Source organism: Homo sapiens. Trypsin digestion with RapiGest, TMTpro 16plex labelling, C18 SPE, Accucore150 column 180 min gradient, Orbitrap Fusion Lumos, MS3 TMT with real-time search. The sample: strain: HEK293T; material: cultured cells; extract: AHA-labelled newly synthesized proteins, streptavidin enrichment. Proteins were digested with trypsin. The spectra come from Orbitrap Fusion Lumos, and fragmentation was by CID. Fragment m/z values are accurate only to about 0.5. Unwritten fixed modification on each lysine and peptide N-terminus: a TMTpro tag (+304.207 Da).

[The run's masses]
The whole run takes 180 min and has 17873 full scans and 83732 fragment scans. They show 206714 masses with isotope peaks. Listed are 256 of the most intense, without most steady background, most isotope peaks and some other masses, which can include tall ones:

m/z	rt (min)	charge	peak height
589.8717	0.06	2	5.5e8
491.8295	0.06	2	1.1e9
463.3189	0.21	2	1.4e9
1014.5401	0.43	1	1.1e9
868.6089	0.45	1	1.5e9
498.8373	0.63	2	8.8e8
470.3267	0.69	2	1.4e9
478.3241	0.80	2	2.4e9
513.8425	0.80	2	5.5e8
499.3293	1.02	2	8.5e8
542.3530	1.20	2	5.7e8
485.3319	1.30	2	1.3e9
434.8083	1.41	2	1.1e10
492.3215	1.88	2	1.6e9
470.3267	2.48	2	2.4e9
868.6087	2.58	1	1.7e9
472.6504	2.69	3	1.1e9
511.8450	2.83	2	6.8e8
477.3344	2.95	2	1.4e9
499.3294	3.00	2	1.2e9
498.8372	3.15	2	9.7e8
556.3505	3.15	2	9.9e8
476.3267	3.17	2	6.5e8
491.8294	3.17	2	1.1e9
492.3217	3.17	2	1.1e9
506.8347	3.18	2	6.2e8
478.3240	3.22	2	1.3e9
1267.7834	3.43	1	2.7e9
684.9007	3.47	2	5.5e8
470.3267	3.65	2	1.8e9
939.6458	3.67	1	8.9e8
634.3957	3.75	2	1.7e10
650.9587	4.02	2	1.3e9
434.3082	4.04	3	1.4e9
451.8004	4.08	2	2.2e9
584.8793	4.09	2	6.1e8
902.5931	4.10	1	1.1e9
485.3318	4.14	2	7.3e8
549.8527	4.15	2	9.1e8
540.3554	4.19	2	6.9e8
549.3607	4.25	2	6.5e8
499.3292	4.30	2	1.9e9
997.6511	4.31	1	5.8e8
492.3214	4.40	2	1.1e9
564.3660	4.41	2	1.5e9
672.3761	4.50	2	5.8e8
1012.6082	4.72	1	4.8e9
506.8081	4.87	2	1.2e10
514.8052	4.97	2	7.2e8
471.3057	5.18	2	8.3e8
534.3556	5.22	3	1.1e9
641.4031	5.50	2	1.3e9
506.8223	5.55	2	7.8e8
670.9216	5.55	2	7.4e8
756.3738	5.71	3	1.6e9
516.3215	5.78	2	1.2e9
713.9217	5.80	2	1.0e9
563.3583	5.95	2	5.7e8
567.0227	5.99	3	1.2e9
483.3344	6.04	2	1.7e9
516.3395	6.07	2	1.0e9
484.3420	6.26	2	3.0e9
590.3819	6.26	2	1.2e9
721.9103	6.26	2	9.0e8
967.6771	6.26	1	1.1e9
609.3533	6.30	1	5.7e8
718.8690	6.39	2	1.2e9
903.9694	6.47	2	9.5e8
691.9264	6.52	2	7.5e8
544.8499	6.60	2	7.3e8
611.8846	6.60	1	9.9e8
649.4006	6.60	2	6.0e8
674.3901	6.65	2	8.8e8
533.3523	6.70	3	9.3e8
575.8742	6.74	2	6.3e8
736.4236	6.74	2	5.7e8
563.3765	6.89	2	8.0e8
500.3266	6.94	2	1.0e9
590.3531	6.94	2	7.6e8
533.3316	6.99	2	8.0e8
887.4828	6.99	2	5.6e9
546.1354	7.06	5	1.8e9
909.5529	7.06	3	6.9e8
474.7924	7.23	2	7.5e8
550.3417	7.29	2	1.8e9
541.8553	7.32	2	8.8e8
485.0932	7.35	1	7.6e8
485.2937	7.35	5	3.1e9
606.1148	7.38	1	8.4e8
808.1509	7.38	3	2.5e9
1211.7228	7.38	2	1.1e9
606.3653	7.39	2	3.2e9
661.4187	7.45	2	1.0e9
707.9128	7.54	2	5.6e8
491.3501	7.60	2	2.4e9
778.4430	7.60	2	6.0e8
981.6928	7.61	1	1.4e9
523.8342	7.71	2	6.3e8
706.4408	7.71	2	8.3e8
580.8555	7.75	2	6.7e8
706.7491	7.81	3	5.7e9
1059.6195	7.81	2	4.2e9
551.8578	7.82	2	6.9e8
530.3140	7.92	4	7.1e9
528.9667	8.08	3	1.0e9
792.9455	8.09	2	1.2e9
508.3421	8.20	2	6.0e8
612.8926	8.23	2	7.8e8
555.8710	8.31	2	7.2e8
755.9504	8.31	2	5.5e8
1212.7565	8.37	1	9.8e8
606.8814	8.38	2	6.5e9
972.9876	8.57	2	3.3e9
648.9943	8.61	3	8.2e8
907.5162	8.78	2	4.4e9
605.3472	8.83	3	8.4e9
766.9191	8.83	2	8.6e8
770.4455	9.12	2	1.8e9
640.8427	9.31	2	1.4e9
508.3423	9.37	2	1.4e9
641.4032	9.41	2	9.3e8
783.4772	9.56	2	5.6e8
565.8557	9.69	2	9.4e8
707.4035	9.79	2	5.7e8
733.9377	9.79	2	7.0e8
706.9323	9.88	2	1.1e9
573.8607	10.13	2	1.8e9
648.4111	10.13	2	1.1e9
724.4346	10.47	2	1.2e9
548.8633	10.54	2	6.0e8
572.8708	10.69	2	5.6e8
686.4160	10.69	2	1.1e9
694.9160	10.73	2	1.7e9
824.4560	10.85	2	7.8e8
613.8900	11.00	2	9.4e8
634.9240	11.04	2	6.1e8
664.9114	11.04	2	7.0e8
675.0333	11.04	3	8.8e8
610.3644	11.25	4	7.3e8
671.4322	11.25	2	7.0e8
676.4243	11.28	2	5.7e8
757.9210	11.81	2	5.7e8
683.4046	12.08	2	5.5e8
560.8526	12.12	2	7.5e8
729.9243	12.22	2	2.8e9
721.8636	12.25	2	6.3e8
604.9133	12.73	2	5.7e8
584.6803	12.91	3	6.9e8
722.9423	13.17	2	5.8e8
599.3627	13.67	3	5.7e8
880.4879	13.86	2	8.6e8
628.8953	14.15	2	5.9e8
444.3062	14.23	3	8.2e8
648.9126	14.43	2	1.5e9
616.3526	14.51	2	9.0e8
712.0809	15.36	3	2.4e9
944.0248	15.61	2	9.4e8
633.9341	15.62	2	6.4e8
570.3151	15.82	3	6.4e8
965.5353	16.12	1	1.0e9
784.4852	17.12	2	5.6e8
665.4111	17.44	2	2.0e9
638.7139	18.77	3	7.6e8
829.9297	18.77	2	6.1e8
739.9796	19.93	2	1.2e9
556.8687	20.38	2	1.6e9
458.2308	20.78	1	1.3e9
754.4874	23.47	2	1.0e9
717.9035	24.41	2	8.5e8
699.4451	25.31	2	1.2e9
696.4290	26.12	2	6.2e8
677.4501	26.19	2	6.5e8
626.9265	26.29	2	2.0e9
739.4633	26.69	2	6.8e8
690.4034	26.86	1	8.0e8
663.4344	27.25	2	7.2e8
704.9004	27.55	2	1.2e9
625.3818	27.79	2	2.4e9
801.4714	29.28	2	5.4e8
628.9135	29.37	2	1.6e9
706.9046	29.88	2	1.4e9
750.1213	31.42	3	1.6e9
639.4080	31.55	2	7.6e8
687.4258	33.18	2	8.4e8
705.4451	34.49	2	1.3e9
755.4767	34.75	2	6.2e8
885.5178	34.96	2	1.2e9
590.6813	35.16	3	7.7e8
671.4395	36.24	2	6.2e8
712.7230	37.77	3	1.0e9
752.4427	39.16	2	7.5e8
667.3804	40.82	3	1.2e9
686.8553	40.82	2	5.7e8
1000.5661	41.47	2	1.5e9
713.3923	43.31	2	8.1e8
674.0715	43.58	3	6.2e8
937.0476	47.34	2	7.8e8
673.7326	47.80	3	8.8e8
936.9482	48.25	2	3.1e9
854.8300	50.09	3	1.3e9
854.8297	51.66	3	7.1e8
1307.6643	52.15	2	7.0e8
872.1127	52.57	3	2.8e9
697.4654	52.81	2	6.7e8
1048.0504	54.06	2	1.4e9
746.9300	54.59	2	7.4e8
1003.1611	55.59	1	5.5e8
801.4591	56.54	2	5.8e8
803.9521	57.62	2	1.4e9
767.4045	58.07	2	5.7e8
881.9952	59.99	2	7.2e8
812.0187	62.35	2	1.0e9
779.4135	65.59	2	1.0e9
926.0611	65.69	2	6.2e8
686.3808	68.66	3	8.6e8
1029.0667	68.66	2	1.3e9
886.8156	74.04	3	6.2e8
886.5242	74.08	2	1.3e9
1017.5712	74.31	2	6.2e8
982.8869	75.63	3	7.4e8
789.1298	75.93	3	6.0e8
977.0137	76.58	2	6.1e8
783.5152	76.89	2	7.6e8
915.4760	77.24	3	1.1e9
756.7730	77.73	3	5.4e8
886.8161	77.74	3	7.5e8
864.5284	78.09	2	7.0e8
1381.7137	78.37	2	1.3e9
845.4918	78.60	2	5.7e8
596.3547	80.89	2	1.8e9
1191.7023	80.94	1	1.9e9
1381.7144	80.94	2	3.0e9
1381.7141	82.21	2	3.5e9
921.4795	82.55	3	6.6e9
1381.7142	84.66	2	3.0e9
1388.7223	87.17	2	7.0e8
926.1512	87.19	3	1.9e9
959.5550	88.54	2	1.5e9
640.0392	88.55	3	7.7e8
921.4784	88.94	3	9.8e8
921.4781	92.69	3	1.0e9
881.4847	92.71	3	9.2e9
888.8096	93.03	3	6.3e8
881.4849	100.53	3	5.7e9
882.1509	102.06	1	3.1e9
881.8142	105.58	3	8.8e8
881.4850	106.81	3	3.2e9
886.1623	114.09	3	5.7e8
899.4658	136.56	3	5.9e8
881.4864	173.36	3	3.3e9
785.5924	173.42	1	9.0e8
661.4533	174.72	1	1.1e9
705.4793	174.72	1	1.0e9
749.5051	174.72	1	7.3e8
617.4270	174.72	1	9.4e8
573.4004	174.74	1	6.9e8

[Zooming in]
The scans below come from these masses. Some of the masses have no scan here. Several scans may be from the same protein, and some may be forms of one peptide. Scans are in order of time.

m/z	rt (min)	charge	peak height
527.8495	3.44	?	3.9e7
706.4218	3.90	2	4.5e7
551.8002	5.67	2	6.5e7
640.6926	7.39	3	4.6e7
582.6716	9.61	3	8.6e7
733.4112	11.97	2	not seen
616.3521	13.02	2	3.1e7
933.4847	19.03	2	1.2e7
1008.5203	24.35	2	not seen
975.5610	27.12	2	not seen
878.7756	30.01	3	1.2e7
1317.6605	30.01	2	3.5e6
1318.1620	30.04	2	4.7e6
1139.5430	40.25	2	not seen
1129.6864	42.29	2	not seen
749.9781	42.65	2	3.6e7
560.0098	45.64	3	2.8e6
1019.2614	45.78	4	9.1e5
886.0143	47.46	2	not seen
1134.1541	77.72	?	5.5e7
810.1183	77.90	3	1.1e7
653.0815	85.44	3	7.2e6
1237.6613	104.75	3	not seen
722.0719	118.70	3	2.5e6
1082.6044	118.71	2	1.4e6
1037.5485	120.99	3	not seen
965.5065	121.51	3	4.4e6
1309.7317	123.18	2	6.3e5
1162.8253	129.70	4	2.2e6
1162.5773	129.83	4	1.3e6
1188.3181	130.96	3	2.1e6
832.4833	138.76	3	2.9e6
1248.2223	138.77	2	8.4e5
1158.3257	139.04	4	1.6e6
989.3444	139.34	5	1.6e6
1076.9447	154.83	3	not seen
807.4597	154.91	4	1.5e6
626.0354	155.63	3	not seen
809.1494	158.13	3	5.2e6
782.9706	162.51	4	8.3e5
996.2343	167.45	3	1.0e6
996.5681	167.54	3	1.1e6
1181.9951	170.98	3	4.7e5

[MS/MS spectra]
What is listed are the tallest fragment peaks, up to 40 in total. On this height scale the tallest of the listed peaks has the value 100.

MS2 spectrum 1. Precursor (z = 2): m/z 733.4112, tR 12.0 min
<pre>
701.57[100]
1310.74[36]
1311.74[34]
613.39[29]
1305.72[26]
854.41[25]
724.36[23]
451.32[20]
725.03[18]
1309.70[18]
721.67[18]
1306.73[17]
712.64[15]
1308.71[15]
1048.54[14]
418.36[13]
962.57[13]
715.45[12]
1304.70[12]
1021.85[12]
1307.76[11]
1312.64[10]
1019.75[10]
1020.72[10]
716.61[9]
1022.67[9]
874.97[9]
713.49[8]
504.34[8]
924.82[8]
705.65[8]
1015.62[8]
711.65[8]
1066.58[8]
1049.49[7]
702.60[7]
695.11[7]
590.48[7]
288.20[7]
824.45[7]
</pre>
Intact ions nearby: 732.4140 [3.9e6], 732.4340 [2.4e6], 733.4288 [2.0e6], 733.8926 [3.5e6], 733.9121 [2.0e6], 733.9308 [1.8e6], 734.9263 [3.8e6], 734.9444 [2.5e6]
Fragment matches: 288.20 [y2] | 504.34 [y4] | 1048.54 [y10] | 418.36 [b1] | 962.57 [b7] | 724.36 [precursor-H2O^2+]
Peptide call: LITGASDSELR 0.90
Protein: WD repeat-containing protein 3 (WDR3, Q9UNX4)

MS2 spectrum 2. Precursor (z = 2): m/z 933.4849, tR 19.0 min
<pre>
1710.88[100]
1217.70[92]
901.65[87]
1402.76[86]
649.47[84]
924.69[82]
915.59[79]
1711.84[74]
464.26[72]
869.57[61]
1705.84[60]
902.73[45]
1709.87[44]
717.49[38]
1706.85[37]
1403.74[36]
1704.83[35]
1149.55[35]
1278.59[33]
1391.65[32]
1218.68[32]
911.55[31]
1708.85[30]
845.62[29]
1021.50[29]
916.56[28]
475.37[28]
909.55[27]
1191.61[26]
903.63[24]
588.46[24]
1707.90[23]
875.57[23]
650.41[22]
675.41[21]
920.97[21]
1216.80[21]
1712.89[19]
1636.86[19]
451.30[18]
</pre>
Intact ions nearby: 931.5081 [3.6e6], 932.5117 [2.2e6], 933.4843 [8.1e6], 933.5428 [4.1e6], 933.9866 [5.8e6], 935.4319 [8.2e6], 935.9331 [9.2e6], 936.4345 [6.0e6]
Fragment matches: 464.26 [y4] | 1021.50 [y9] | 1149.55 [y10] | 1278.59 [y11] | 1391.65 [y12] | 475.37 [b2] | 588.46 [b3] | 717.49 [b4] | 845.62 [b5] | 1216.80 [b8] | 1402.76 [b10] | 924.69 [precursor-H2O^2+] | 1403.74 [b10 isotope]
Peptide call: GILEQGWQADSTTR 0.99
Protein: COP9 signalosome complex subunit 8 (COPS8, Q99627)

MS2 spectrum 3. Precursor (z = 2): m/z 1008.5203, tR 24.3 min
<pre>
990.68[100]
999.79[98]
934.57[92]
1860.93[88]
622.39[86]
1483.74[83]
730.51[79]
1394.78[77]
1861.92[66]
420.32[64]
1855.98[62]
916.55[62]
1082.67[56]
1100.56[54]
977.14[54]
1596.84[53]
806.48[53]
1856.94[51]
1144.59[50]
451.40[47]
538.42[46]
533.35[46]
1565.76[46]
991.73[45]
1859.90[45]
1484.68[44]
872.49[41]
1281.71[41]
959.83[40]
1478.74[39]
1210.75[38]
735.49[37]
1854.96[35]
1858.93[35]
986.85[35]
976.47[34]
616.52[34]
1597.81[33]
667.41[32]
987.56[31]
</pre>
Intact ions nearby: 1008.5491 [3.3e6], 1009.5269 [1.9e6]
Fragment matches: 451.40 [y1] | 872.49 [y4] | 987.56 [y5] | 1100.56 [y6] | 1483.74 [y10] | 1596.84 [y11] | 420.32 [b1] | 533.35 [b2] | 916.55 [b6] | 1144.59 [b8] | 1565.76 [b11] | 999.79 [precursor-H2O^2+] | 1484.68 [y10 isotope] | 1597.81 [y11 isotope]
Peptide call: DLPNGDIDEYEK 0.99
Protein: ATP-dependent RNA helicase DDX50 (DDX50, Q9BQ39)

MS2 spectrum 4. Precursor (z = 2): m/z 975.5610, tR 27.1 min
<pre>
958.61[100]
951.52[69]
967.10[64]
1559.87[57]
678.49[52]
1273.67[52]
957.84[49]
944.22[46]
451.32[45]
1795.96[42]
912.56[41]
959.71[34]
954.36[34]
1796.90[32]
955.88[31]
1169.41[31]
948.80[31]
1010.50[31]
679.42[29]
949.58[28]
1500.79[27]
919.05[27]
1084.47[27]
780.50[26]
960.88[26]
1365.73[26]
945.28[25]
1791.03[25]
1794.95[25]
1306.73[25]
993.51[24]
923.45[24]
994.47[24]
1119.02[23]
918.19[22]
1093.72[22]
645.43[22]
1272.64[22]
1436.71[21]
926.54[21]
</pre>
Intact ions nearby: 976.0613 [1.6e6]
Fragment matches: 451.32 [y1] | 678.49 [y4] | 993.51 [y7] | 645.43 [b4] | 957.84 [b8] | 1272.64 [b11] | 679.42 [y4 isotope]
Peptide call: SPGVAAAVAEDGGLK 0.90
Protein: DCN1-like protein 5 (DCUN1D5, Q9BTE7)

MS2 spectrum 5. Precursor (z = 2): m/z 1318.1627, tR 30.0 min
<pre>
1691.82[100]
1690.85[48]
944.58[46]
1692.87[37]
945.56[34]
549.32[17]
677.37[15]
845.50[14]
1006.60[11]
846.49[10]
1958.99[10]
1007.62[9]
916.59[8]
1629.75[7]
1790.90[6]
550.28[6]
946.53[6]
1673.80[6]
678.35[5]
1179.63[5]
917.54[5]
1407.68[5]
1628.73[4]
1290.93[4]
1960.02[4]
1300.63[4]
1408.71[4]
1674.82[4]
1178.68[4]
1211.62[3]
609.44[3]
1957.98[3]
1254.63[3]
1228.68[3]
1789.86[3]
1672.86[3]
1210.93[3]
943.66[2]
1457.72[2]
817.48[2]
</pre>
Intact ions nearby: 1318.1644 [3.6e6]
Fragment matches: 609.44 [y3] | 1006.60 [y6] | 1178.68 [y8] | 1407.68 [y10] | 1690.85 [y13] | 1789.86 [y14] | 1957.98 [y16] | 549.32 [b2] | 678.35 [b3] | 846.49 [b5] | 1228.68 [b9] | 1457.72 [b11] | 1629.75 [b13] | 1672.86 [y13-H2O] | 1673.80 [y13-NH3] | 1211.62 [b9-NH3] | 550.28 [b2 isotope] | 1408.71 [y10 isotope] | 1674.82 [y13-NH3 isotope]
Peptide call: EDQ(deam)PAVPGETQGDSYFTGK 0.65 or EDQPAVPGETQGDSYFTGK picked at isotope +1 0.20 or EDQPAVPGETQ(deam)GDSYFTGK 0.05
Protein: WD repeat-containing protein 3 (WDR3, Q9UNX4)

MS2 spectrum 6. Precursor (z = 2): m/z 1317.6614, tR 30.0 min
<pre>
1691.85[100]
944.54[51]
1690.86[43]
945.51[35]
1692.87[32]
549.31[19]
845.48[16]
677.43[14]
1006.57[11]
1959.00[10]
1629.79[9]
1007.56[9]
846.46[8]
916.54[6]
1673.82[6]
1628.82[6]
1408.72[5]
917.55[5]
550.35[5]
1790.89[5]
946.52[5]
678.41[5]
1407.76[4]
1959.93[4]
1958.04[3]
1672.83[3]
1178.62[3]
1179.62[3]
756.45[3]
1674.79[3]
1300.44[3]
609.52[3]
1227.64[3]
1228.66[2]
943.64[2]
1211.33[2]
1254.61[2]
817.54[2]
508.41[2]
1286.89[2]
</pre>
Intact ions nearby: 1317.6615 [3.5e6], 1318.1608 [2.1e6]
Fragment matches: 508.41 [y2] | 609.52 [y3] | 1006.57 [y6] | 1178.62 [y8] | 1407.76 [y10] | 1690.86 [y13] | 1958.04 [y16] | 549.31 [b2] | 677.43 [b3] | 845.48 [b5] | 944.54 [b6] | 1227.64 [b9] | 1628.82 [b13] | 1672.83 [y13-H2O] | 1673.82 [y13-NH3] | 817.54 [a5] | 916.54 [a6] | 550.35 [b2 isotope] | 678.41 [b3 isotope] | 846.46 [b5 isotope] | 945.51 [b6 isotope] | 1007.56 [y6 isotope] | 1179.62 [y8 isotope] | 1228.66 [b9 isotope] | 1674.79 [y13-NH3 isotope]
Peptide call: EDQPAVPGETQGDSYFTGK 0.99
Protein: WD repeat-containing protein 3 (WDR3, Q9UNX4)

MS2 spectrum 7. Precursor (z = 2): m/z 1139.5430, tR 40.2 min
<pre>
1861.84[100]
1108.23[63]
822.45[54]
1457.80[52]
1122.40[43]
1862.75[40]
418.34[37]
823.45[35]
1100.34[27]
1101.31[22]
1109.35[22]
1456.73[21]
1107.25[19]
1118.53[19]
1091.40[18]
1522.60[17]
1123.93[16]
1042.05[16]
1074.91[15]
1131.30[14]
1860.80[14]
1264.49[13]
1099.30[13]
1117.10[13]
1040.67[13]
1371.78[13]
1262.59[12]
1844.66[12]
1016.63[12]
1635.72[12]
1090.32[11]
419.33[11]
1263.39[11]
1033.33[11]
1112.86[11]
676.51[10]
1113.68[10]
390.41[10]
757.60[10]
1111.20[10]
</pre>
Fragment matches: 822.45 [y8] | 1100.34 [y10] | 1860.80 [y16] | 418.34 [b1] | 757.60 [b4] | 1456.73 [b9] | 390.41 [a1] | 419.33 [b1 isotope] | 823.45 [y8 isotope] | 1101.31 [y10 isotope]
Peptide call: LPEIEEYYDGNTSSNSR 0.90
Protein: ATP-dependent RNA helicase DDX50 (DDX50, Q9BQ39)

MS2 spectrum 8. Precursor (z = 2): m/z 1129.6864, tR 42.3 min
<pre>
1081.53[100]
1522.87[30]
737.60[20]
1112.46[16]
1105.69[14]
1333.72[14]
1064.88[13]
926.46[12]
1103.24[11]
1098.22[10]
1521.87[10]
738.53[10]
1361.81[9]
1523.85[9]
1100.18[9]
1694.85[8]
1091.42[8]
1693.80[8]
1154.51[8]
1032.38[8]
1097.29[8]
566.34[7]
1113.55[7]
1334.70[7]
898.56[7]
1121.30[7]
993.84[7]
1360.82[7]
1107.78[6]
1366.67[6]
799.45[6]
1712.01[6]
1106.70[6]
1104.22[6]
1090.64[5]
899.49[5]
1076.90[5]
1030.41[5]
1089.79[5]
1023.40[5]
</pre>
Fragment matches: 799.45 [y4] | 898.56 [y5] | 1521.87 [y12] | 737.60 [b1] | 1360.82 [b8] | 1693.80 [b11] | 738.53 [b1 isotope] | 1694.85 [b11 isotope]
Peptide call: KPVAGALDVSFNK 0.90
Protein: COP9 signalosome complex subunit 8 (COPS8, Q99627)

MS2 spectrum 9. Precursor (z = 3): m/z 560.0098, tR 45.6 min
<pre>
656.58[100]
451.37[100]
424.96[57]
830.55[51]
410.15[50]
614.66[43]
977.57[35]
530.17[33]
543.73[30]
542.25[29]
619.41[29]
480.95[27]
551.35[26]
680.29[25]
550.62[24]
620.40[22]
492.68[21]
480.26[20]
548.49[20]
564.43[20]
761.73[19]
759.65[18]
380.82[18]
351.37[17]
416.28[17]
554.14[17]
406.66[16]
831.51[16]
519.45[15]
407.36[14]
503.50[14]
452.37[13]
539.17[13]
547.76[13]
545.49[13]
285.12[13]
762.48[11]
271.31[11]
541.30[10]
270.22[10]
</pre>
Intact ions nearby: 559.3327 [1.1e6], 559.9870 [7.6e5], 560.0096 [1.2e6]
Fragment matches: 451.37 [y1] | 564.43 [y2] | 351.37 [y3^2+] | 424.96 [y4^2+] | 519.45 [b2] | 830.55 [b5] | 977.57 [b6] | 614.66 [b8^2+] | 554.14 [precursor-H2O^3+] | 452.37 [y1 isotope] | 831.51 [b5 isotope]
Peptide call: TLPVDFHIK 0.99
Protein: Lethal(3)malignant brain tumor-like protein 2 (L3MBTL2, Q969R5)

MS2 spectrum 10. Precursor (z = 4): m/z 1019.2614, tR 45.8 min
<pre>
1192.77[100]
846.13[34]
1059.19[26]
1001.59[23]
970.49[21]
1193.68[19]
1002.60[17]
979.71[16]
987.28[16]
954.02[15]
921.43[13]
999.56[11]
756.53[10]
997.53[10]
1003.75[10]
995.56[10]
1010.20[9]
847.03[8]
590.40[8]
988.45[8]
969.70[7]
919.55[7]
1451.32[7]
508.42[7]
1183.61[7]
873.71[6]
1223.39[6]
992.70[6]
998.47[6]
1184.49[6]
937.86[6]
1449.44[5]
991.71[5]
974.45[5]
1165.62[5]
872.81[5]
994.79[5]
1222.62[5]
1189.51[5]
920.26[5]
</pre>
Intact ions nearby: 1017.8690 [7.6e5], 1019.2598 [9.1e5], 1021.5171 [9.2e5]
Fragment matches: 508.42 [y2] | 756.53 [y4] | 919.55 [y5] | 846.13 [y13^2+] | 979.71 [y16^2+] | 1165.62 [y19^2+] | 937.86 [b11^2+] | 1059.19 [b13^2+] | 1192.77 [b16^2+] | 970.49 [y16-H2O^2+] | 1183.61 [b16-H2O^2+]
Peptide call: EAEYEESVAKEDQPAVPGETQGDSYFTGK 0.90
Protein: WD repeat-containing protein 3 (WDR3, Q9UNX4)

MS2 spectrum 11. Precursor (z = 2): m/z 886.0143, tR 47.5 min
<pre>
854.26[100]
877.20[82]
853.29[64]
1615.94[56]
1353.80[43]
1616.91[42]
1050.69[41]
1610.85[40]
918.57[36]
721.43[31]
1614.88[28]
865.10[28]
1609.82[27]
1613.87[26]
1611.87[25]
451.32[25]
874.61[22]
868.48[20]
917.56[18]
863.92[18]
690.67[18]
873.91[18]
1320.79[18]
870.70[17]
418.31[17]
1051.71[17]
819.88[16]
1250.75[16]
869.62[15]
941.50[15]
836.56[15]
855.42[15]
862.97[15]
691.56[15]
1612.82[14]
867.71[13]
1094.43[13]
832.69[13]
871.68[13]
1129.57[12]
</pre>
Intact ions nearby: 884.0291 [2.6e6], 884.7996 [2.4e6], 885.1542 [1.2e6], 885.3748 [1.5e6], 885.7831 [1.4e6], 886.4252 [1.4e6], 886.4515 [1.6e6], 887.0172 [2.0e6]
Fragment matches: 1050.69 [y10] | 1353.80 [y13] | 418.31 [b1] | 721.43 [b4] | 917.56 [b6] | 836.56 [y8-H2O] | 877.20 [precursor-H2O^2+] | 1051.71 [y10 isotope]
Peptide call: ISSEPVPGEIIAVR 0.60 or something else 0.40
Protein: Lethal(3)malignant brain tumor-like protein 2 (L3MBTL2, Q969R5), if the peptide is right

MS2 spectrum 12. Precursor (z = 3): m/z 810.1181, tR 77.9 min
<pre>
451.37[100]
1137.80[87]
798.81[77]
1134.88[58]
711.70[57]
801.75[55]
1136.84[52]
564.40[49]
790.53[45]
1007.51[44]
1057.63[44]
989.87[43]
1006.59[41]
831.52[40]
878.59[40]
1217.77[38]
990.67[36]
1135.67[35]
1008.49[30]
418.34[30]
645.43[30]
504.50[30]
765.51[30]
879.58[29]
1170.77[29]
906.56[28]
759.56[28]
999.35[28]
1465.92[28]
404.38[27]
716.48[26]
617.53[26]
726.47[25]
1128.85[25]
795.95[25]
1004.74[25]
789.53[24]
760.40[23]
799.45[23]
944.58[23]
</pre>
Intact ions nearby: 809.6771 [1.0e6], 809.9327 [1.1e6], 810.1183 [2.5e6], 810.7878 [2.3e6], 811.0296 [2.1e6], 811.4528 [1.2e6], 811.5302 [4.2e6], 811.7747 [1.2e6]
Fragment matches: 451.37 [y1] | 645.43 [y3] | 759.56 [y4] | 906.56 [y5] | 1007.51 [y6] | 504.50 [y6^2+] | 418.34 [b1] | 765.51 [b4] | 878.59 [b5] | 711.70 [b11^2+] | 989.87 [b16^2+] | 1004.74 [b7-H2O] | 1008.49 [y6 isotope]
Peptide call: IFSLLSGEGNVTFNGHK 0.99
Protein: WD repeat-containing protein 3 (WDR3, Q9UNX4)

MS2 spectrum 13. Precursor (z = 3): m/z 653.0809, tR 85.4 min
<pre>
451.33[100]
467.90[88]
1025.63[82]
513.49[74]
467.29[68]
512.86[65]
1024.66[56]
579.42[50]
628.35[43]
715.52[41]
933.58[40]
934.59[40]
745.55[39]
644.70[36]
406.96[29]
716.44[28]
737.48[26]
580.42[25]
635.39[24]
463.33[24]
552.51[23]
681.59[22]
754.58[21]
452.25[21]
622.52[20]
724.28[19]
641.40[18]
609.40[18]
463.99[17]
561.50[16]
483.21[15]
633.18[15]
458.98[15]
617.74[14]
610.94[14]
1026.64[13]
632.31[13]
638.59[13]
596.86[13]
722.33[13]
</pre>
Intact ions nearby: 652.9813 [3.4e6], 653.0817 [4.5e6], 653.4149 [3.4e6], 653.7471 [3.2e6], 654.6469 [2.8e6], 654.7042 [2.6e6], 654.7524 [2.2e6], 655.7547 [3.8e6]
Fragment matches: 451.33 [y1] | 579.42 [y2] | 737.48 [y4] | 933.58 [y6] | 467.29 [y6^2+] | 722.33 [y11^2+] | 715.52 [b4] | 406.96 [b5^2+] | 463.33 [b6^2+] | 1024.66 [b7] | 512.86 [b7^2+] | 561.50 [b8^2+] | 610.94 [b9^2+] | 552.51 [b8-H2O^2+] | 452.25 [y1 isotope] | 580.42 [y2 isotope]
Peptide call: LPSIPLVPVSAQK 0.99
Protein: Mitochondrial import receptor subunit TOM34 (TOMM34, Q15785)

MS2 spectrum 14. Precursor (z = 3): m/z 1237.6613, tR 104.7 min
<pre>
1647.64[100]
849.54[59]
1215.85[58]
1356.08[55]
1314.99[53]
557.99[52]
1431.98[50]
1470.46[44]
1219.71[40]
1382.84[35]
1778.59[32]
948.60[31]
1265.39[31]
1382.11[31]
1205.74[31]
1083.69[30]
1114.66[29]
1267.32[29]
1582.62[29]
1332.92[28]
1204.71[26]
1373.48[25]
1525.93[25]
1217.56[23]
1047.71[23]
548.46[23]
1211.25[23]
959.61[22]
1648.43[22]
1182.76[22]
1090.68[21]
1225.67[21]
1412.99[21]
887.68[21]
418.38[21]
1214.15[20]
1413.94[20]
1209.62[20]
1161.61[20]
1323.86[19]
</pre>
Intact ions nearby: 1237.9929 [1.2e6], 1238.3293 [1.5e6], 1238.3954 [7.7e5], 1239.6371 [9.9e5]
Fragment matches: 548.46 [y2] | 887.68 [y5] | 1265.39 [y20^2+] | 1314.99 [y21^2+] | 948.60 [y23^3+] | 1470.46 [y24^2+] | 1647.64 [y27^2+] | 418.38 [b1] | 1083.69 [b7] | 1182.76 [b8] | 1356.08 [b22^2+] | 1525.93 [b25^2+] | 1582.62 [b26^2+] | 1412.99 [b23^2+ or y23-H2O^2+]
Peptide call: LPEQPVDVPSEIADSSMTRPQELPELPK 0.90
Protein: Protein SON (SON, P18583)

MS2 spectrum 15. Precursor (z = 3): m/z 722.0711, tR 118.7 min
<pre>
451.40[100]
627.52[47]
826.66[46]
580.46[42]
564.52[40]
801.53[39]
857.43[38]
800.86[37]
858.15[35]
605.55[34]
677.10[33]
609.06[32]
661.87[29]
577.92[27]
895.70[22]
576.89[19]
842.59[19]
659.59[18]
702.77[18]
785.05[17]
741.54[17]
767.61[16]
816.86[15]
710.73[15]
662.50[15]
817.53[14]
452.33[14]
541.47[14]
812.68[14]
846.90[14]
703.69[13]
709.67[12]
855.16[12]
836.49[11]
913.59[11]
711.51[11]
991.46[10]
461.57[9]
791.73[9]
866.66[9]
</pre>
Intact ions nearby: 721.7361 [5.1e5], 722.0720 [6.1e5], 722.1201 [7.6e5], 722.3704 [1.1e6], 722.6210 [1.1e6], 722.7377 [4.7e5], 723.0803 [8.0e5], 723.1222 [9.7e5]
Fragment matches: 451.40 [y1] | 564.52 [y2] | 842.59 [y4] | 836.49 [b5] | 541.47 [b7^2+] | 576.89 [b8^2+] | 605.55 [b9^2+] | 661.87 [b10^2+] | 800.86 [b12^2+] | 857.43 [b13^2+] | 452.33 [y1 isotope]
Peptide call: DVIGFNMAGLDYLK 0.90
Protein: WD repeat-containing protein 3 (WDR3, Q9UNX4)

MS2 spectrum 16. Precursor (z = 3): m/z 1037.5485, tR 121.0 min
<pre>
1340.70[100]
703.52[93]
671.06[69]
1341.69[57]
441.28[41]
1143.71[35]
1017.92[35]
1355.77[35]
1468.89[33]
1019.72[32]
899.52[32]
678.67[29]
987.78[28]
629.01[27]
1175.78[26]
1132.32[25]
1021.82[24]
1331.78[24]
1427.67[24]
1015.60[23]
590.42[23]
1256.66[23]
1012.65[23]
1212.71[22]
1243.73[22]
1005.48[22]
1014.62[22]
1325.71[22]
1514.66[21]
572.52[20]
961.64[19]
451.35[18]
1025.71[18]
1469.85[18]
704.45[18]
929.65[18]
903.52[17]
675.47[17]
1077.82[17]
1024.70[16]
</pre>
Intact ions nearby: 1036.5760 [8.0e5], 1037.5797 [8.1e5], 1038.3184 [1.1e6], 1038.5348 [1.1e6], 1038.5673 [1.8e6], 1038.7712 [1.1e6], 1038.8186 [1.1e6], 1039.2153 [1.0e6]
Fragment matches: 903.52 [y7] | 1243.73 [y10] | 1340.70 [y11] | 671.06 [y11^2+] | 1427.67 [y12] | 1514.66 [y13] | 590.42 [b3] | 703.52 [b4] | 929.65 [b6] | 1143.71 [b8] | 1256.66 [b9] | 629.01 [b9^2+] | 1355.77 [b10] | 678.67 [b10^2+] | 572.52 [b8^2+ or b3-H2O] | 675.47 [y5 or a4] | 1468.89 [b11 or b24^2+] | 704.45 [b4 isotope] | 1341.69 [y11 isotope]
Peptide call: GLDIPEVDLVIQSSPPQDVESYIHR 0.99
Protein: ATP-dependent RNA helicase DDX50 (DDX50, Q9BQ39)

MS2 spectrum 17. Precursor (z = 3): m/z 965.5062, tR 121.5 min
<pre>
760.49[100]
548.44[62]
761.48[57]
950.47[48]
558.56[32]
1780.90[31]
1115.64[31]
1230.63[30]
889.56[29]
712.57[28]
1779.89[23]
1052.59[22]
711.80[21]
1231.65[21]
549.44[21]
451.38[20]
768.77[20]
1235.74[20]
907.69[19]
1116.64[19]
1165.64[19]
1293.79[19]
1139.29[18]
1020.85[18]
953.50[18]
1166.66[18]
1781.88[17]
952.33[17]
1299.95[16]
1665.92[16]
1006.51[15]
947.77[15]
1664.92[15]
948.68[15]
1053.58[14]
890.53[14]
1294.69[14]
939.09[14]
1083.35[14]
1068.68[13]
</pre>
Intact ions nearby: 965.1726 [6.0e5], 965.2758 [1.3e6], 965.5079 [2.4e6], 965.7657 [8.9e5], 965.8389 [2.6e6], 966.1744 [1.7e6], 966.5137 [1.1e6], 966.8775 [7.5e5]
Fragment matches: 451.38 [y1] | 548.44 [y2] | 760.49 [y4] | 1115.64 [y7] | 558.56 [y7^2+] | 1230.63 [y8] | 1052.59 [b6] | 1165.64 [b7] | 1293.79 [b8] | 711.80 [b9^2+] | 768.77 [b10^2+] | 1664.92 [b11] | 1779.89 [b12] | 939.09 [b13^2+] | 889.56 [y5 or b5] | 549.44 [y2 isotope] | 761.48 [y4 isotope] | 1053.58 [b6 isotope] | 1166.66 [b7 isotope] | 1231.65 [y8 isotope] | 1294.69 [b8 isotope] | 1665.92 [b11 isotope] | 1780.90 [b12 isotope]
Peptide call: VWDIAYLQEIEDPEEPDPK 0.99
Protein: WD repeat-containing protein 3 (WDR3, Q9UNX4)

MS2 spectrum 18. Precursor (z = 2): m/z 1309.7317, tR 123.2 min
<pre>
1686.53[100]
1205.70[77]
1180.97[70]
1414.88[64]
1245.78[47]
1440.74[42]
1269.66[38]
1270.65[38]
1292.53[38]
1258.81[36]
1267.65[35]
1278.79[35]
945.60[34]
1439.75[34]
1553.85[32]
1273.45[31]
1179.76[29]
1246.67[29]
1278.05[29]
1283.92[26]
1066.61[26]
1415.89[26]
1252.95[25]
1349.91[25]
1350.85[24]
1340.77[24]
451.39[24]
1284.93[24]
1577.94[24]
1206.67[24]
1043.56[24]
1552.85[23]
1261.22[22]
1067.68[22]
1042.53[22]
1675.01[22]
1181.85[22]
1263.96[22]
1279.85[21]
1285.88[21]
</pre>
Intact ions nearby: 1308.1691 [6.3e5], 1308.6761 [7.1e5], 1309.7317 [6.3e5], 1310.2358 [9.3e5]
Fragment matches: 451.39 [y1] | 1066.61 [y8] | 1179.76 [y9] | 1278.79 [y10] | 1349.91 [y11] | 1042.53 [b7] | 1269.66 [b9] | 1340.77 [b10] | 1439.75 [b11] | 1552.85 [b12] | 1675.01 [y14-NH3] | 1270.65 [b9 isotope] | 1279.85 [y10 isotope] | 1350.85 [y11 isotope]
Peptide call: TLSFSSDNIAVLSAAADSIK 0.90
Protein: WD repeat-containing protein 3 (WDR3, Q9UNX4)

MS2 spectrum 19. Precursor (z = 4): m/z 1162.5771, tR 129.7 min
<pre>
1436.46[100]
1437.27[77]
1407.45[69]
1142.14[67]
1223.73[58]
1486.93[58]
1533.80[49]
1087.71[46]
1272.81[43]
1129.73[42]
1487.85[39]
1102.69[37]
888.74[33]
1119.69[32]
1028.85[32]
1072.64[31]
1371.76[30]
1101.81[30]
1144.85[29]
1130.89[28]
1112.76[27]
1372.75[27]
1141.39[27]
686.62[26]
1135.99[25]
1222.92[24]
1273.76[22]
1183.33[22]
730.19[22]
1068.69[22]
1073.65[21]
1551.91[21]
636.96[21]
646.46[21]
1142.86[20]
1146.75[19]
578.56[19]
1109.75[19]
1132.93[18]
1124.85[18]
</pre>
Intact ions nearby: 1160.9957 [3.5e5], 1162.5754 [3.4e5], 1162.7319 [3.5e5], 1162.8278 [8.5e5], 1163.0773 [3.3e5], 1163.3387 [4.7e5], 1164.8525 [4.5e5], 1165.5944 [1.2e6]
Fragment matches: 1072.64 [y10] | 1028.85 [y19^2+] | 1141.39 [y21^2+] | 1436.46 [y26^2+] | 1486.93 [y27^2+] | 646.46 [b3] | 636.96 [b9^2+] | 1371.76 [b10] | 686.62 [b10^2+] | 730.19 [b11^2+] | 888.74 [b14^2+] | 1101.81 [b18^2+] | 1183.33 [b19^2+] | 1132.93 [y21-H2O^2+ or y21-NH3^2+] | 1222.92 [b20-H2O^2+ or y22^2+] | 1272.81 [b9 or y23^2+] | 1073.65 [y10 isotope] | 1372.75 [b10 isotope]
Peptide call: VLEPSETLVVSSETPTEVYPEPSTSTTM(ox)DFPESSAIEALR picked at isotope +1 0.40 or something else 0.60
Protein: Protein SON (SON, P18583), if the peptide is right

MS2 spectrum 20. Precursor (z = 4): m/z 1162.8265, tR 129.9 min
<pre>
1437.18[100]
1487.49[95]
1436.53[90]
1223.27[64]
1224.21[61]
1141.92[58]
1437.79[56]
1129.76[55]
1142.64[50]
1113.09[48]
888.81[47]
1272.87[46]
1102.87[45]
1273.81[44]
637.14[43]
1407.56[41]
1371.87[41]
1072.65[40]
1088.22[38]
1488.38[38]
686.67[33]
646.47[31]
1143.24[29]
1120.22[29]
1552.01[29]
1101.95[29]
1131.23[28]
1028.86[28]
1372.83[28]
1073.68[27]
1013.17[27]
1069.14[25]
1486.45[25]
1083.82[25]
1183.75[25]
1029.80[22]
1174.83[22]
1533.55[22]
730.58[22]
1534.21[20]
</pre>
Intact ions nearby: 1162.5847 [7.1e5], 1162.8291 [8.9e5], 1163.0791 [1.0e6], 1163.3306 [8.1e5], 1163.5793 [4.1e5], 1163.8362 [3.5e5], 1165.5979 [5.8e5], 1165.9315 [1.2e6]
Fragment matches: 1072.65 [y10] | 1028.86 [y19^2+] | 1141.92 [y21^2+] | 1223.27 [y22^2+] | 1436.53 [y26^2+] | 646.47 [b3] | 1371.87 [b10] | 1101.95 [b18^2+] | 1272.87 [y23^2+ or b9] | 1073.68 [y10 isotope] | 1372.83 [b10 isotope]
Peptide call: VLEPSETLVVSSETPTEVYPEPSTSTTM(ox)DFPESSAIEALR picked at isotope +2 0.55 or something else 0.45
Protein: Protein SON (SON, P18583), if the peptide is right

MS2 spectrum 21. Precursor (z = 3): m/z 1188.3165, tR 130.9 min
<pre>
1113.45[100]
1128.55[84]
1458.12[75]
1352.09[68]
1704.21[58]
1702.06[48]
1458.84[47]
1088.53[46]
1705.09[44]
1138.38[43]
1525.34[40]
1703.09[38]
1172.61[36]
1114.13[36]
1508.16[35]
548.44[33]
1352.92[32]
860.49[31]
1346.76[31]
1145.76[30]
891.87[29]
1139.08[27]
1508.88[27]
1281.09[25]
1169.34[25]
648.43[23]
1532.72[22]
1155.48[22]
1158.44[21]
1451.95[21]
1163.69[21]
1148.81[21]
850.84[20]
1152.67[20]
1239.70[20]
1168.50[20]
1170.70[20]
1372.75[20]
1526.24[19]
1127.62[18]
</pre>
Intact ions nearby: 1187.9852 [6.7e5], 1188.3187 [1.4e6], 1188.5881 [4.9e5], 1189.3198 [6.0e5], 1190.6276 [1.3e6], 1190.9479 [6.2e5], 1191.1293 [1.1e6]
Fragment matches: 548.44 [y2] | 1239.70 [y8] | 891.87 [y13^2+] | 1127.62 [y17^2+] | 1352.09 [y22^2+] | 1458.12 [y24^2+] | 648.43 [b3] | 860.49 [b5] | 1346.76 [b22^2+] | 1451.95 [b24^2+] | 1508.16 [b25^2+]
Peptide call: ETLPDSGFSANIEDIN(deam)EADLVRPLLPK 0.40 or ETLPDSGFSAN(deam)IEDINEADLVRPLLPK 0.25 or something else 0.35
Protein: Protein SON (SON, P18583), if the peptide is right

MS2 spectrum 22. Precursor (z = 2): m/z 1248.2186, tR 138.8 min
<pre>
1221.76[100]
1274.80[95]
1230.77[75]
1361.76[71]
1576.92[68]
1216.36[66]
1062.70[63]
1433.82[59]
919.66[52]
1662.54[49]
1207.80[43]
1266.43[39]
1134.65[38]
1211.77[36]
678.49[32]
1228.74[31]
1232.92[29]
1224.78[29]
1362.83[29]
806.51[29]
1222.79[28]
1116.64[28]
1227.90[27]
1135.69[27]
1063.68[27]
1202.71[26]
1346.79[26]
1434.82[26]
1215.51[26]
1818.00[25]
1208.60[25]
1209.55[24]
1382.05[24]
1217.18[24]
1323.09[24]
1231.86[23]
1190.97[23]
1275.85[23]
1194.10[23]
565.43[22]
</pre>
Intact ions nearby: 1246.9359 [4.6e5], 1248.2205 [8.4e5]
Fragment matches: 678.49 [y3] | 1062.70 [y7] | 1274.80 [y9] | 1361.76 [y10] | 1576.92 [y12] | 806.51 [b4] | 919.66 [b5] | 1134.65 [b7] | 1221.76 [b8] | 1433.82 [b10] | 1818.00 [b14] | 1116.64 [b7-H2O] | 565.43 [y2 or b2] | 1063.68 [y7 isotope] | 1135.69 [b7 isotope] | 1222.79 [b8 isotope] | 1275.85 [y9 isotope] | 1362.83 [y10 isotope] | 1434.82 [b10 isotope]
Peptide call: FIQLLSQSPDGVLDLNK 0.90
Protein: Transcription factor E2F3 (E2F3, O00716)

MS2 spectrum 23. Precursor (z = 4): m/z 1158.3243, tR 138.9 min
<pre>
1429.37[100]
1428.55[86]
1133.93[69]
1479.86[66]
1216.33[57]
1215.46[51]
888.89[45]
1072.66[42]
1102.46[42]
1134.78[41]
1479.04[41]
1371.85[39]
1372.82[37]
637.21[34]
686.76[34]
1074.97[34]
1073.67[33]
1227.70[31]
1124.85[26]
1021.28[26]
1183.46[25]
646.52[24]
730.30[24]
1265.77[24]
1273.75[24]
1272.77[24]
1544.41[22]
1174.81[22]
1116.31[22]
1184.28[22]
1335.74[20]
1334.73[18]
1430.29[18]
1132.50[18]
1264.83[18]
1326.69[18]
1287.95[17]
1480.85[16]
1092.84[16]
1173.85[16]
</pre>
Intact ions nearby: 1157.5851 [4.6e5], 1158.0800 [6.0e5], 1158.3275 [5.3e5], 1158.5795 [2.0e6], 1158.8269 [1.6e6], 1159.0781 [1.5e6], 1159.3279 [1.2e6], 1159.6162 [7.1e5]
Fragment matches: 1072.66 [y10] | 1334.73 [y12] | 1133.93 [y21^2+] | 1215.46 [y22^2+] | 1264.83 [y23^2+] | 1428.55 [y26^2+] | 1479.04 [y27^2+] | 646.52 [b3] | 1173.85 [b8] | 1272.77 [b9] | 1371.85 [b10] | 1183.46 [b19^2+] | 1124.85 [y21-H2O^2+] | 1335.74 [b22-H2O^2+] | 1073.67 [y10 isotope] | 1273.75 [b9 isotope] | 1372.82 [b10 isotope]
Peptide call: VLEPSETLVVSSETPTEVYPEPSTSTTMDFPESSAIEALR 0.90
Protein: Protein SON (SON, P18583)

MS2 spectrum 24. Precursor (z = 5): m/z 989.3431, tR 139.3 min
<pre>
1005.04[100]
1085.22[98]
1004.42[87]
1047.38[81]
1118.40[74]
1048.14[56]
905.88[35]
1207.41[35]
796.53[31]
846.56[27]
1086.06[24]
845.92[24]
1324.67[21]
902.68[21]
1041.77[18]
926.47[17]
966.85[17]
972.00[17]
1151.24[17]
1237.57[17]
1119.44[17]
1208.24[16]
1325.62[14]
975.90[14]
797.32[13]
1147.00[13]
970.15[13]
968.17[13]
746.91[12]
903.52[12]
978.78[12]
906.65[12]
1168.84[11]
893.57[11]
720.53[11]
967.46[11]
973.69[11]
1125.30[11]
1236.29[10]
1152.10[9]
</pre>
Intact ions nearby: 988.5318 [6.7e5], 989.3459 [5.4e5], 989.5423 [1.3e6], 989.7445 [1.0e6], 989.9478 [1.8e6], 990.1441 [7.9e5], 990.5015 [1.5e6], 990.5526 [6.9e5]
Fragment matches: 720.53 [y4] | 978.78 [y12^2+] | 972.00 [y21^3+] | 1004.42 [y22^3+] | 1047.38 [y23^3+] | 1085.22 [y24^3+] | 1118.40 [y25^3+] | 1151.24 [y26^3+] | 1236.29 [y29^3+] | 893.57 [b6] | 1237.57 [b9] | 1324.67 [b10] | 796.53 [b13^2+] | 1325.62 [b10 isotope]
Peptide call: AFGPSETNESPAVVLEPPVVSMEVSEPHILETLKPATK 0.90
Protein: Protein SON (SON, P18583)

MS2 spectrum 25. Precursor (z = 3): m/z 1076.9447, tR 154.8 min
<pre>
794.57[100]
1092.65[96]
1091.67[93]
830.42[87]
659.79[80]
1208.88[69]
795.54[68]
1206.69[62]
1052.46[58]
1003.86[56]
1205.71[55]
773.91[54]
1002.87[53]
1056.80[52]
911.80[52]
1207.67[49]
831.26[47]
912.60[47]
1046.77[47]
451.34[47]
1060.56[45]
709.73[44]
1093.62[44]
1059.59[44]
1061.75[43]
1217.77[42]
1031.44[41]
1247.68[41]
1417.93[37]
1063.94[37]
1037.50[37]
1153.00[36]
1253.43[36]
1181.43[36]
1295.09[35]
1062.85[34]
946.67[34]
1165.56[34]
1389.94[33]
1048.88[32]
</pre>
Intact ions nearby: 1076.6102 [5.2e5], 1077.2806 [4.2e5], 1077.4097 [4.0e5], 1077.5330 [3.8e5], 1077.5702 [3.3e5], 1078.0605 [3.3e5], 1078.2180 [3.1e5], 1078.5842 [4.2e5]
Fragment matches: 794.57 [y7] | 1417.93 [b10] | 1217.77 [b19^2+] | 1208.88 [b19-H2O^2+] | 946.67 [b14-H2O^2+ or y17-H2O^2+] | 1091.67 [y10 or b7] | 1205.71 [y11 or b8]
Peptide call: AVFLLQN(deam)NLVELYSLNPSLPTPQPVR picked at isotope +1 0.25 or AVFLLQNN(deam)LVELYSLNPSLPTPQPVR picked at isotope +1 0.25 or AVFLLQ(deam)NNLVELYSLNPSLPTPQPVR picked at isotope +1 0.05 or something else 0.45
Protein: WD repeat-containing protein 3 (WDR3, Q9UNX4), if the peptide is right

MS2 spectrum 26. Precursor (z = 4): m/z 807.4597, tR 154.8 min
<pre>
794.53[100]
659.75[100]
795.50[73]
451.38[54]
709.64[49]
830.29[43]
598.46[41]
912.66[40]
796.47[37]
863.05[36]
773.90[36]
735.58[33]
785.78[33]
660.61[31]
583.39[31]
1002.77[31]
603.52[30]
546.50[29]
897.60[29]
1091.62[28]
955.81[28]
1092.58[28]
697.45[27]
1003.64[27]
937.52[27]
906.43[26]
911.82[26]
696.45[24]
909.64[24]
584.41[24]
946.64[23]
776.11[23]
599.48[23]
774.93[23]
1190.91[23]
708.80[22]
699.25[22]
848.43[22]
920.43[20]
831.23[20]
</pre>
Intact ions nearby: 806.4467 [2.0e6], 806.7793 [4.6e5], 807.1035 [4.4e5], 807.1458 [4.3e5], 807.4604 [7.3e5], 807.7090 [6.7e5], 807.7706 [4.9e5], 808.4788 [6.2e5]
Fragment matches: 697.45 [y6] | 794.53 [y7] | 1091.62 [y10] | 546.50 [y10^2+] | 603.52 [y11^2+] | 906.43 [y16^2+] | 955.81 [y17^2+] | 735.58 [b4] | 848.43 [b5] | 911.82 [b13^2+] | 776.11 [y14-H2O^2+] | 1002.77 [b15-H2O^2+]
Peptide call: AVFLLQNNLVELYSLNPSLPTPQPVR 0.90
Protein: WD repeat-containing protein 3 (WDR3, Q9UNX4)

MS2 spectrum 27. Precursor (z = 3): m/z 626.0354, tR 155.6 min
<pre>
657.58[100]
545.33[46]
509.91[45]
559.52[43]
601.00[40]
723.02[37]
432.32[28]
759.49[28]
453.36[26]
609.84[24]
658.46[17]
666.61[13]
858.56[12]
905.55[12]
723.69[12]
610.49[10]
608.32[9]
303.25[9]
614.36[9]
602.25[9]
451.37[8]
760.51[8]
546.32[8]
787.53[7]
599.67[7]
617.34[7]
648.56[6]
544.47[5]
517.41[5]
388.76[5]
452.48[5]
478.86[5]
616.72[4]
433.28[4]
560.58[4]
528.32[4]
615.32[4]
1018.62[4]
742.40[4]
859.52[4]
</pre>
Fragment matches: 303.25 [y2] | 432.32 [y3] | 545.33 [y4] | 658.46 [y5] | 759.49 [y6] | 858.56 [y7] | 517.41 [b2] | 648.56 [b3] | 905.55 [b5] | 453.36 [b5^2+] | 1018.62 [b6] | 509.91 [b6^2+] | 559.52 [b7^2+] | 609.84 [b8^2+] | 666.61 [b9^2+] | 723.02 [b10^2+] | 787.53 [b11^2+] | 528.32 [y4-NH3] | 601.00 [b8-H2O^2+] | 657.58 [b9-H2O^2+] | 433.28 [y3 isotope] | 546.32 [y4 isotope] | 760.51 [y6 isotope] | 859.52 [y7 isotope]
Peptide call: VLMQELVTLIEQR 0.99
Protein: MICAL-like protein 1 (MICALL1, Q8N3F8)

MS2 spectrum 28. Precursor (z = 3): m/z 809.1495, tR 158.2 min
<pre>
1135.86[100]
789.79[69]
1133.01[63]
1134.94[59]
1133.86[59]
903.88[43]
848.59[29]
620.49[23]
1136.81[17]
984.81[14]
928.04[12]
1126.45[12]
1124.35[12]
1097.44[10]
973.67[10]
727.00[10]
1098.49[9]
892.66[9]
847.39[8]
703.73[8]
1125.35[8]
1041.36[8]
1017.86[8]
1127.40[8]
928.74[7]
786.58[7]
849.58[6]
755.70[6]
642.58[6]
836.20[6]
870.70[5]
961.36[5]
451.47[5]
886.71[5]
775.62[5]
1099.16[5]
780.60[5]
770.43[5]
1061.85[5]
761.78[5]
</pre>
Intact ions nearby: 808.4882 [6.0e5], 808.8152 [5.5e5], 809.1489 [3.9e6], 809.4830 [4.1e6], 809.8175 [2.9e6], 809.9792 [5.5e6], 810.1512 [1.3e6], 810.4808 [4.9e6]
Fragment matches: 642.58 [y6] | 755.70 [y7] | 886.71 [y8] | 973.67 [y9] | 703.73 [y10^2+] | 789.79 [y12^2+] | 847.39 [y13^2+] | 903.88 [y14^2+] | 961.36 [y15^2+] | 1017.86 [y16^2+] | 620.49 [b3] | 848.59 [b5] | 727.00 [b8^2+] | 836.20 [b10^2+] | 892.66 [b11^2+] | 928.04 [b12^2+] | 984.81 [b13^2+] | 1041.36 [b14^2+] | 1126.45 [b16^2+] | 780.60 [y12-H2O^2+] | 849.58 [b5 isotope]
Peptide call: SLDIDTAKSMLALLLGR 0.99
Protein: DCN1-like protein 5 (DCUN1D5, Q9BTE7)

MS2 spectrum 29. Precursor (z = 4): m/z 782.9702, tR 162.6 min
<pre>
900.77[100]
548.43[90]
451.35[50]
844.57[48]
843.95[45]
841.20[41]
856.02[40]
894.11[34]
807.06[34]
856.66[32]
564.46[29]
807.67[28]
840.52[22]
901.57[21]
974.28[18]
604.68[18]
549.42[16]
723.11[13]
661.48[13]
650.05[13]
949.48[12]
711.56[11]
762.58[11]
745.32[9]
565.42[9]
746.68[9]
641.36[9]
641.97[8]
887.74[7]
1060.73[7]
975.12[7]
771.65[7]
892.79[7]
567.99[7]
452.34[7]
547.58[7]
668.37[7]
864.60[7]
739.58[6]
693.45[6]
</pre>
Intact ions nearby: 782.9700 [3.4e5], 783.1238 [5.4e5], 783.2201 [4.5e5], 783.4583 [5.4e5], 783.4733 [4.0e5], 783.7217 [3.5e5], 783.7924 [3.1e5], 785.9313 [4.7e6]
Fragment matches: 451.35 [y1] | 564.46 [y2] | 711.56 [y3] | 641.36 [y9^2+] | 604.68 [b5^2+] | 840.52 [b9^2+] | 974.28 [b12^2+] | 693.45 [y3-H2O] | 452.34 [y1 isotope] | 565.42 [y2 isotope]
Peptide call: LKPFIPDFIPAVGDIDAFLK 0.90
Protein: Intraflagellar transport protein 46 homolog (IFT46, Q9NQC8)

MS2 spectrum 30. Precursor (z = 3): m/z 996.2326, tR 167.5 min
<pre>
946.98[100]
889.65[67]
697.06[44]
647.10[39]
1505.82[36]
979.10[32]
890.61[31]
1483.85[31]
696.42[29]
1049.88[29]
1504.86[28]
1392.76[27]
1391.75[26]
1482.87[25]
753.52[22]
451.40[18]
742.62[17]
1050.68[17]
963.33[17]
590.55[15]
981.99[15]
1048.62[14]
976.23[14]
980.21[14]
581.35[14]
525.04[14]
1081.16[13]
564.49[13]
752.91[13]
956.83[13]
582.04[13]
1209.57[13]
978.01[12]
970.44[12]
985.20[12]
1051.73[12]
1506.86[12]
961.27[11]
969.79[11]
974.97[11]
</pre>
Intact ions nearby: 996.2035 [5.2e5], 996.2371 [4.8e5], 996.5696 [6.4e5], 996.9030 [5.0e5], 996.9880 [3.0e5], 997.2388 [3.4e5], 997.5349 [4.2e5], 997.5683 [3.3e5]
Fragment matches: 451.40 [y1] | 564.49 [y2] | 889.65 [y5] | 1482.87 [y10] | 961.27 [y14^2+] | 590.55 [b8^2+] | 647.10 [b9^2+] | 1391.75 [b10] | 696.42 [b10^2+] | 1504.86 [b11] | 752.91 [b11^2+] | 1049.88 [b16^2+] | 1048.62 [b7-H2O] | 890.61 [y5 isotope] | 1392.76 [b10 isotope]
Peptide call: SSELEESLLVLPFSYVPDILK 0.90
Protein: WD repeat-containing protein 3 (WDR3, Q9UNX4)

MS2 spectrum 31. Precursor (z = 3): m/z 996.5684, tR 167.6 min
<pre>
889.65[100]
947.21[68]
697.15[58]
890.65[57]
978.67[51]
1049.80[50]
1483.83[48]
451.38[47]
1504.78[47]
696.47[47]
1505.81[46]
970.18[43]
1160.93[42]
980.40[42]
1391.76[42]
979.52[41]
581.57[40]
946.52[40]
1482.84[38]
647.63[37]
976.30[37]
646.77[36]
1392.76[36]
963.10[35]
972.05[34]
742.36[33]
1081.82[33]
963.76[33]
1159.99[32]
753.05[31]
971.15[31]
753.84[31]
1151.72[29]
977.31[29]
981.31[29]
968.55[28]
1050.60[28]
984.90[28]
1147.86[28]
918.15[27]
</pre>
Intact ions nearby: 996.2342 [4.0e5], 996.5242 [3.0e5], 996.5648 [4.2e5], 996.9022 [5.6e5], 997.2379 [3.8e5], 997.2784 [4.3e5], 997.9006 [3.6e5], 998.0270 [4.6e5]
Fragment matches: 451.38 [y1] | 889.65 [y5] | 1151.72 [y7] | 1482.84 [y10] | 742.36 [y10^2+] | 1391.76 [b10] | 696.47 [b10^2+] | 1504.78 [b11] | 753.05 [b11^2+] | 1049.80 [b16^2+] | 890.65 [y5 isotope] | 1392.76 [b10 isotope] | 1505.81 [b11 isotope]
Peptide call: SSELEESLLVLPFSYVPDILK picked at isotope +1 0.90
Protein: WD repeat-containing protein 3 (WDR3, Q9UNX4)

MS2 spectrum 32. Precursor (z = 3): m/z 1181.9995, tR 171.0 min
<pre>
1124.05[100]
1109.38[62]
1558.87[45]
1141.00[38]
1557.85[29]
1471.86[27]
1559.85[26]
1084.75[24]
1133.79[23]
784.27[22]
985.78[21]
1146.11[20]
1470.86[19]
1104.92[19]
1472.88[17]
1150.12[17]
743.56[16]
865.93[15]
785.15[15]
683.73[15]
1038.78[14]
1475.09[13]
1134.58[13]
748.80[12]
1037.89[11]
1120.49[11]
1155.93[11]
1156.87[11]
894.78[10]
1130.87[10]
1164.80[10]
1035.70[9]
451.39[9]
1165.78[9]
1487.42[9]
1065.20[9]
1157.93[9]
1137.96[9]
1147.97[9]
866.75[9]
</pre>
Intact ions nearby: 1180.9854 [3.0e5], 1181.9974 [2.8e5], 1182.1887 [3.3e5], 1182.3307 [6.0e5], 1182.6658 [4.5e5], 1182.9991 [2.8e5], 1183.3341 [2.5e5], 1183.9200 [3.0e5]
Fragment matches: 451.39 [y1] | 1470.86 [y10] | 1557.85 [y11] | 743.56 [b4] | 865.93 [b13^2+] | 1037.89 [b17^2+] | 1035.70 [y6-NH3] | 1120.49 [b8-H2O or b19-H2O^2+]
Peptide call: EVPLPSNPILMAYGSISPSAYVLEIFK 0.60 or something else 0.40
Protein: WD repeat-containing protein 3 (WDR3, Q9UNX4), if the peptide is right

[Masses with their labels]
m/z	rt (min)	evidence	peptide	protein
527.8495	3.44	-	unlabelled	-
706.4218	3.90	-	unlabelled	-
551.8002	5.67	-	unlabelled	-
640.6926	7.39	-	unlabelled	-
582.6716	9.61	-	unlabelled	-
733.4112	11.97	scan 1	LITGASDSELR	WDR3
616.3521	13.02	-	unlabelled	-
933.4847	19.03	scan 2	GILEQGWQADSTTR	COPS8
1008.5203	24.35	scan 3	DLPNGDIDEYEK	DDX50
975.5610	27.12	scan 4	SPGVAAAVAEDGGLK	DCUN1D5
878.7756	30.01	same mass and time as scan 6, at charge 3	EDQPAVPGETQGDSYFTGK	WDR3
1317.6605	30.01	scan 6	EDQPAVPGETQGDSYFTGK	WDR3
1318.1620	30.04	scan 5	EDQ(deam)PAVPGETQGDSYFTGK (uncertain)	WDR3
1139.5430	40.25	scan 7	LPEIEEYYDGNTSSNSR	DDX50
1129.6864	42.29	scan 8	KPVAGALDVSFNK	COPS8
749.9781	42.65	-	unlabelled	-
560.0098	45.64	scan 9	TLPVDFHIK	L3MBTL2
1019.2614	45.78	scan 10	EAEYEESVAKEDQPAVPGETQGDSYFTGK	WDR3
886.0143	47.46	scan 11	ISSEPVPGEIIAVR (uncertain)	L3MBTL2, if the peptide is right
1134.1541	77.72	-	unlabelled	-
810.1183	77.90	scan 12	IFSLLSGEGNVTFNGHK	WDR3
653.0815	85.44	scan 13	LPSIPLVPVSAQK	TOMM34
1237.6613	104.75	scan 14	LPEQPVDVPSEIADSSMTRPQELPELPK	SON
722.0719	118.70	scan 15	DVIGFNMAGLDYLK	WDR3
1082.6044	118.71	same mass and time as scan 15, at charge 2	DVIGFNMAGLDYLK	WDR3
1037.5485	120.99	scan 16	GLDIPEVDLVIQSSPPQDVESYIHR	DDX50
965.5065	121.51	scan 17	VWDIAYLQEIEDPEEPDPK	WDR3
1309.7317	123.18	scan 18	TLSFSSDNIAVLSAAADSIK	WDR3
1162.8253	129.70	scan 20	VLEPSETLVVSSETPTEVYPEPSTSTTM(ox)DFPESSAIEALR picked at isotope +2 (uncertain)	SON, if the peptide is right
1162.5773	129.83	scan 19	VLEPSETLVVSSETPTEVYPEPSTSTTM(ox)DFPESSAIEALR picked at isotope +1 (only a guess)	SON, if the peptide is right
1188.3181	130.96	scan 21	ETLPDSGFSANIEDIN(deam)EADLVRPLLPK (only a guess)	SON, if the peptide is right
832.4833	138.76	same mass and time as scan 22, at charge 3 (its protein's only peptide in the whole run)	FIQLLSQSPDGVLDLNK	E2F3 (rests on one peptide)
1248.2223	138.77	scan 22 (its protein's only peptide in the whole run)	FIQLLSQSPDGVLDLNK	E2F3 (rests on one peptide)
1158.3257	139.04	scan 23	VLEPSETLVVSSETPTEVYPEPSTSTTMDFPESSAIEALR	SON
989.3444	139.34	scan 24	AFGPSETNESPAVVLEPPVVSMEVSEPHILETLKPATK	SON
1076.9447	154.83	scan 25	AVFLLQN(deam)NLVELYSLNPSLPTPQPVR picked at isotope +1 (only a guess)	WDR3, if the peptide is right
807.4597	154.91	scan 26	AVFLLQNNLVELYSLNPSLPTPQPVR	WDR3
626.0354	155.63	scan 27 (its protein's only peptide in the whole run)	VLMQELVTLIEQR	MICALL1 (rests on one peptide)
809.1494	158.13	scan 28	SLDIDTAKSMLALLLGR	DCUN1D5
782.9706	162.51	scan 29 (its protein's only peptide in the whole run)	LKPFIPDFIPAVGDIDAFLK	IFT46 (rests on one peptide)
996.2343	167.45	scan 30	SSELEESLLVLPFSYVPDILK	WDR3
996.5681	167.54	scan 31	SSELEESLLVLPFSYVPDILK picked at isotope +1	WDR3
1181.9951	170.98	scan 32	EVPLPSNPILMAYGSISPSAYVLEIFK (uncertain)	WDR3, if the peptide is right

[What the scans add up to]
- Scans 1, 5, 6, 10, 12, 15, 17, 18, 26, 30 and 31: 9 peptides of WD repeat-containing protein 3 (WDR3, Q9UNX4). These scans cover residues 91-107, 206-235, 380-405, 420-439, 720-748, 817-837 and 893-906 of its 943 residues. Scans 25 and 32 may belong here too.
- Scans 2 and 8: 2 peptides of COP9 signalosome complex subunit 8 (COPS8, Q99627). These scans cover residues 147-160 and 166-178 of its 209 residues.
- Scans 3, 7 and 16: 3 peptides of ATP-dependent RNA helicase DDX50 (DDX50, Q9BQ39). These scans cover residues 95-106, 451-475 and 661-677 of its 737 residues.
- Scans 4 and 28: 2 peptides of DCN1-like protein 5 (DCUN1D5, Q9BTE7). These scans cover residues 9-23 and 156-172 of its 237 residues.
- Scans 14, 23 and 24: 3 peptides of Protein SON (SON, P18583). These scans cover residues 173-210 and 299-366 of its 2426 residues. Scans 19, 20 and 21 may belong here too.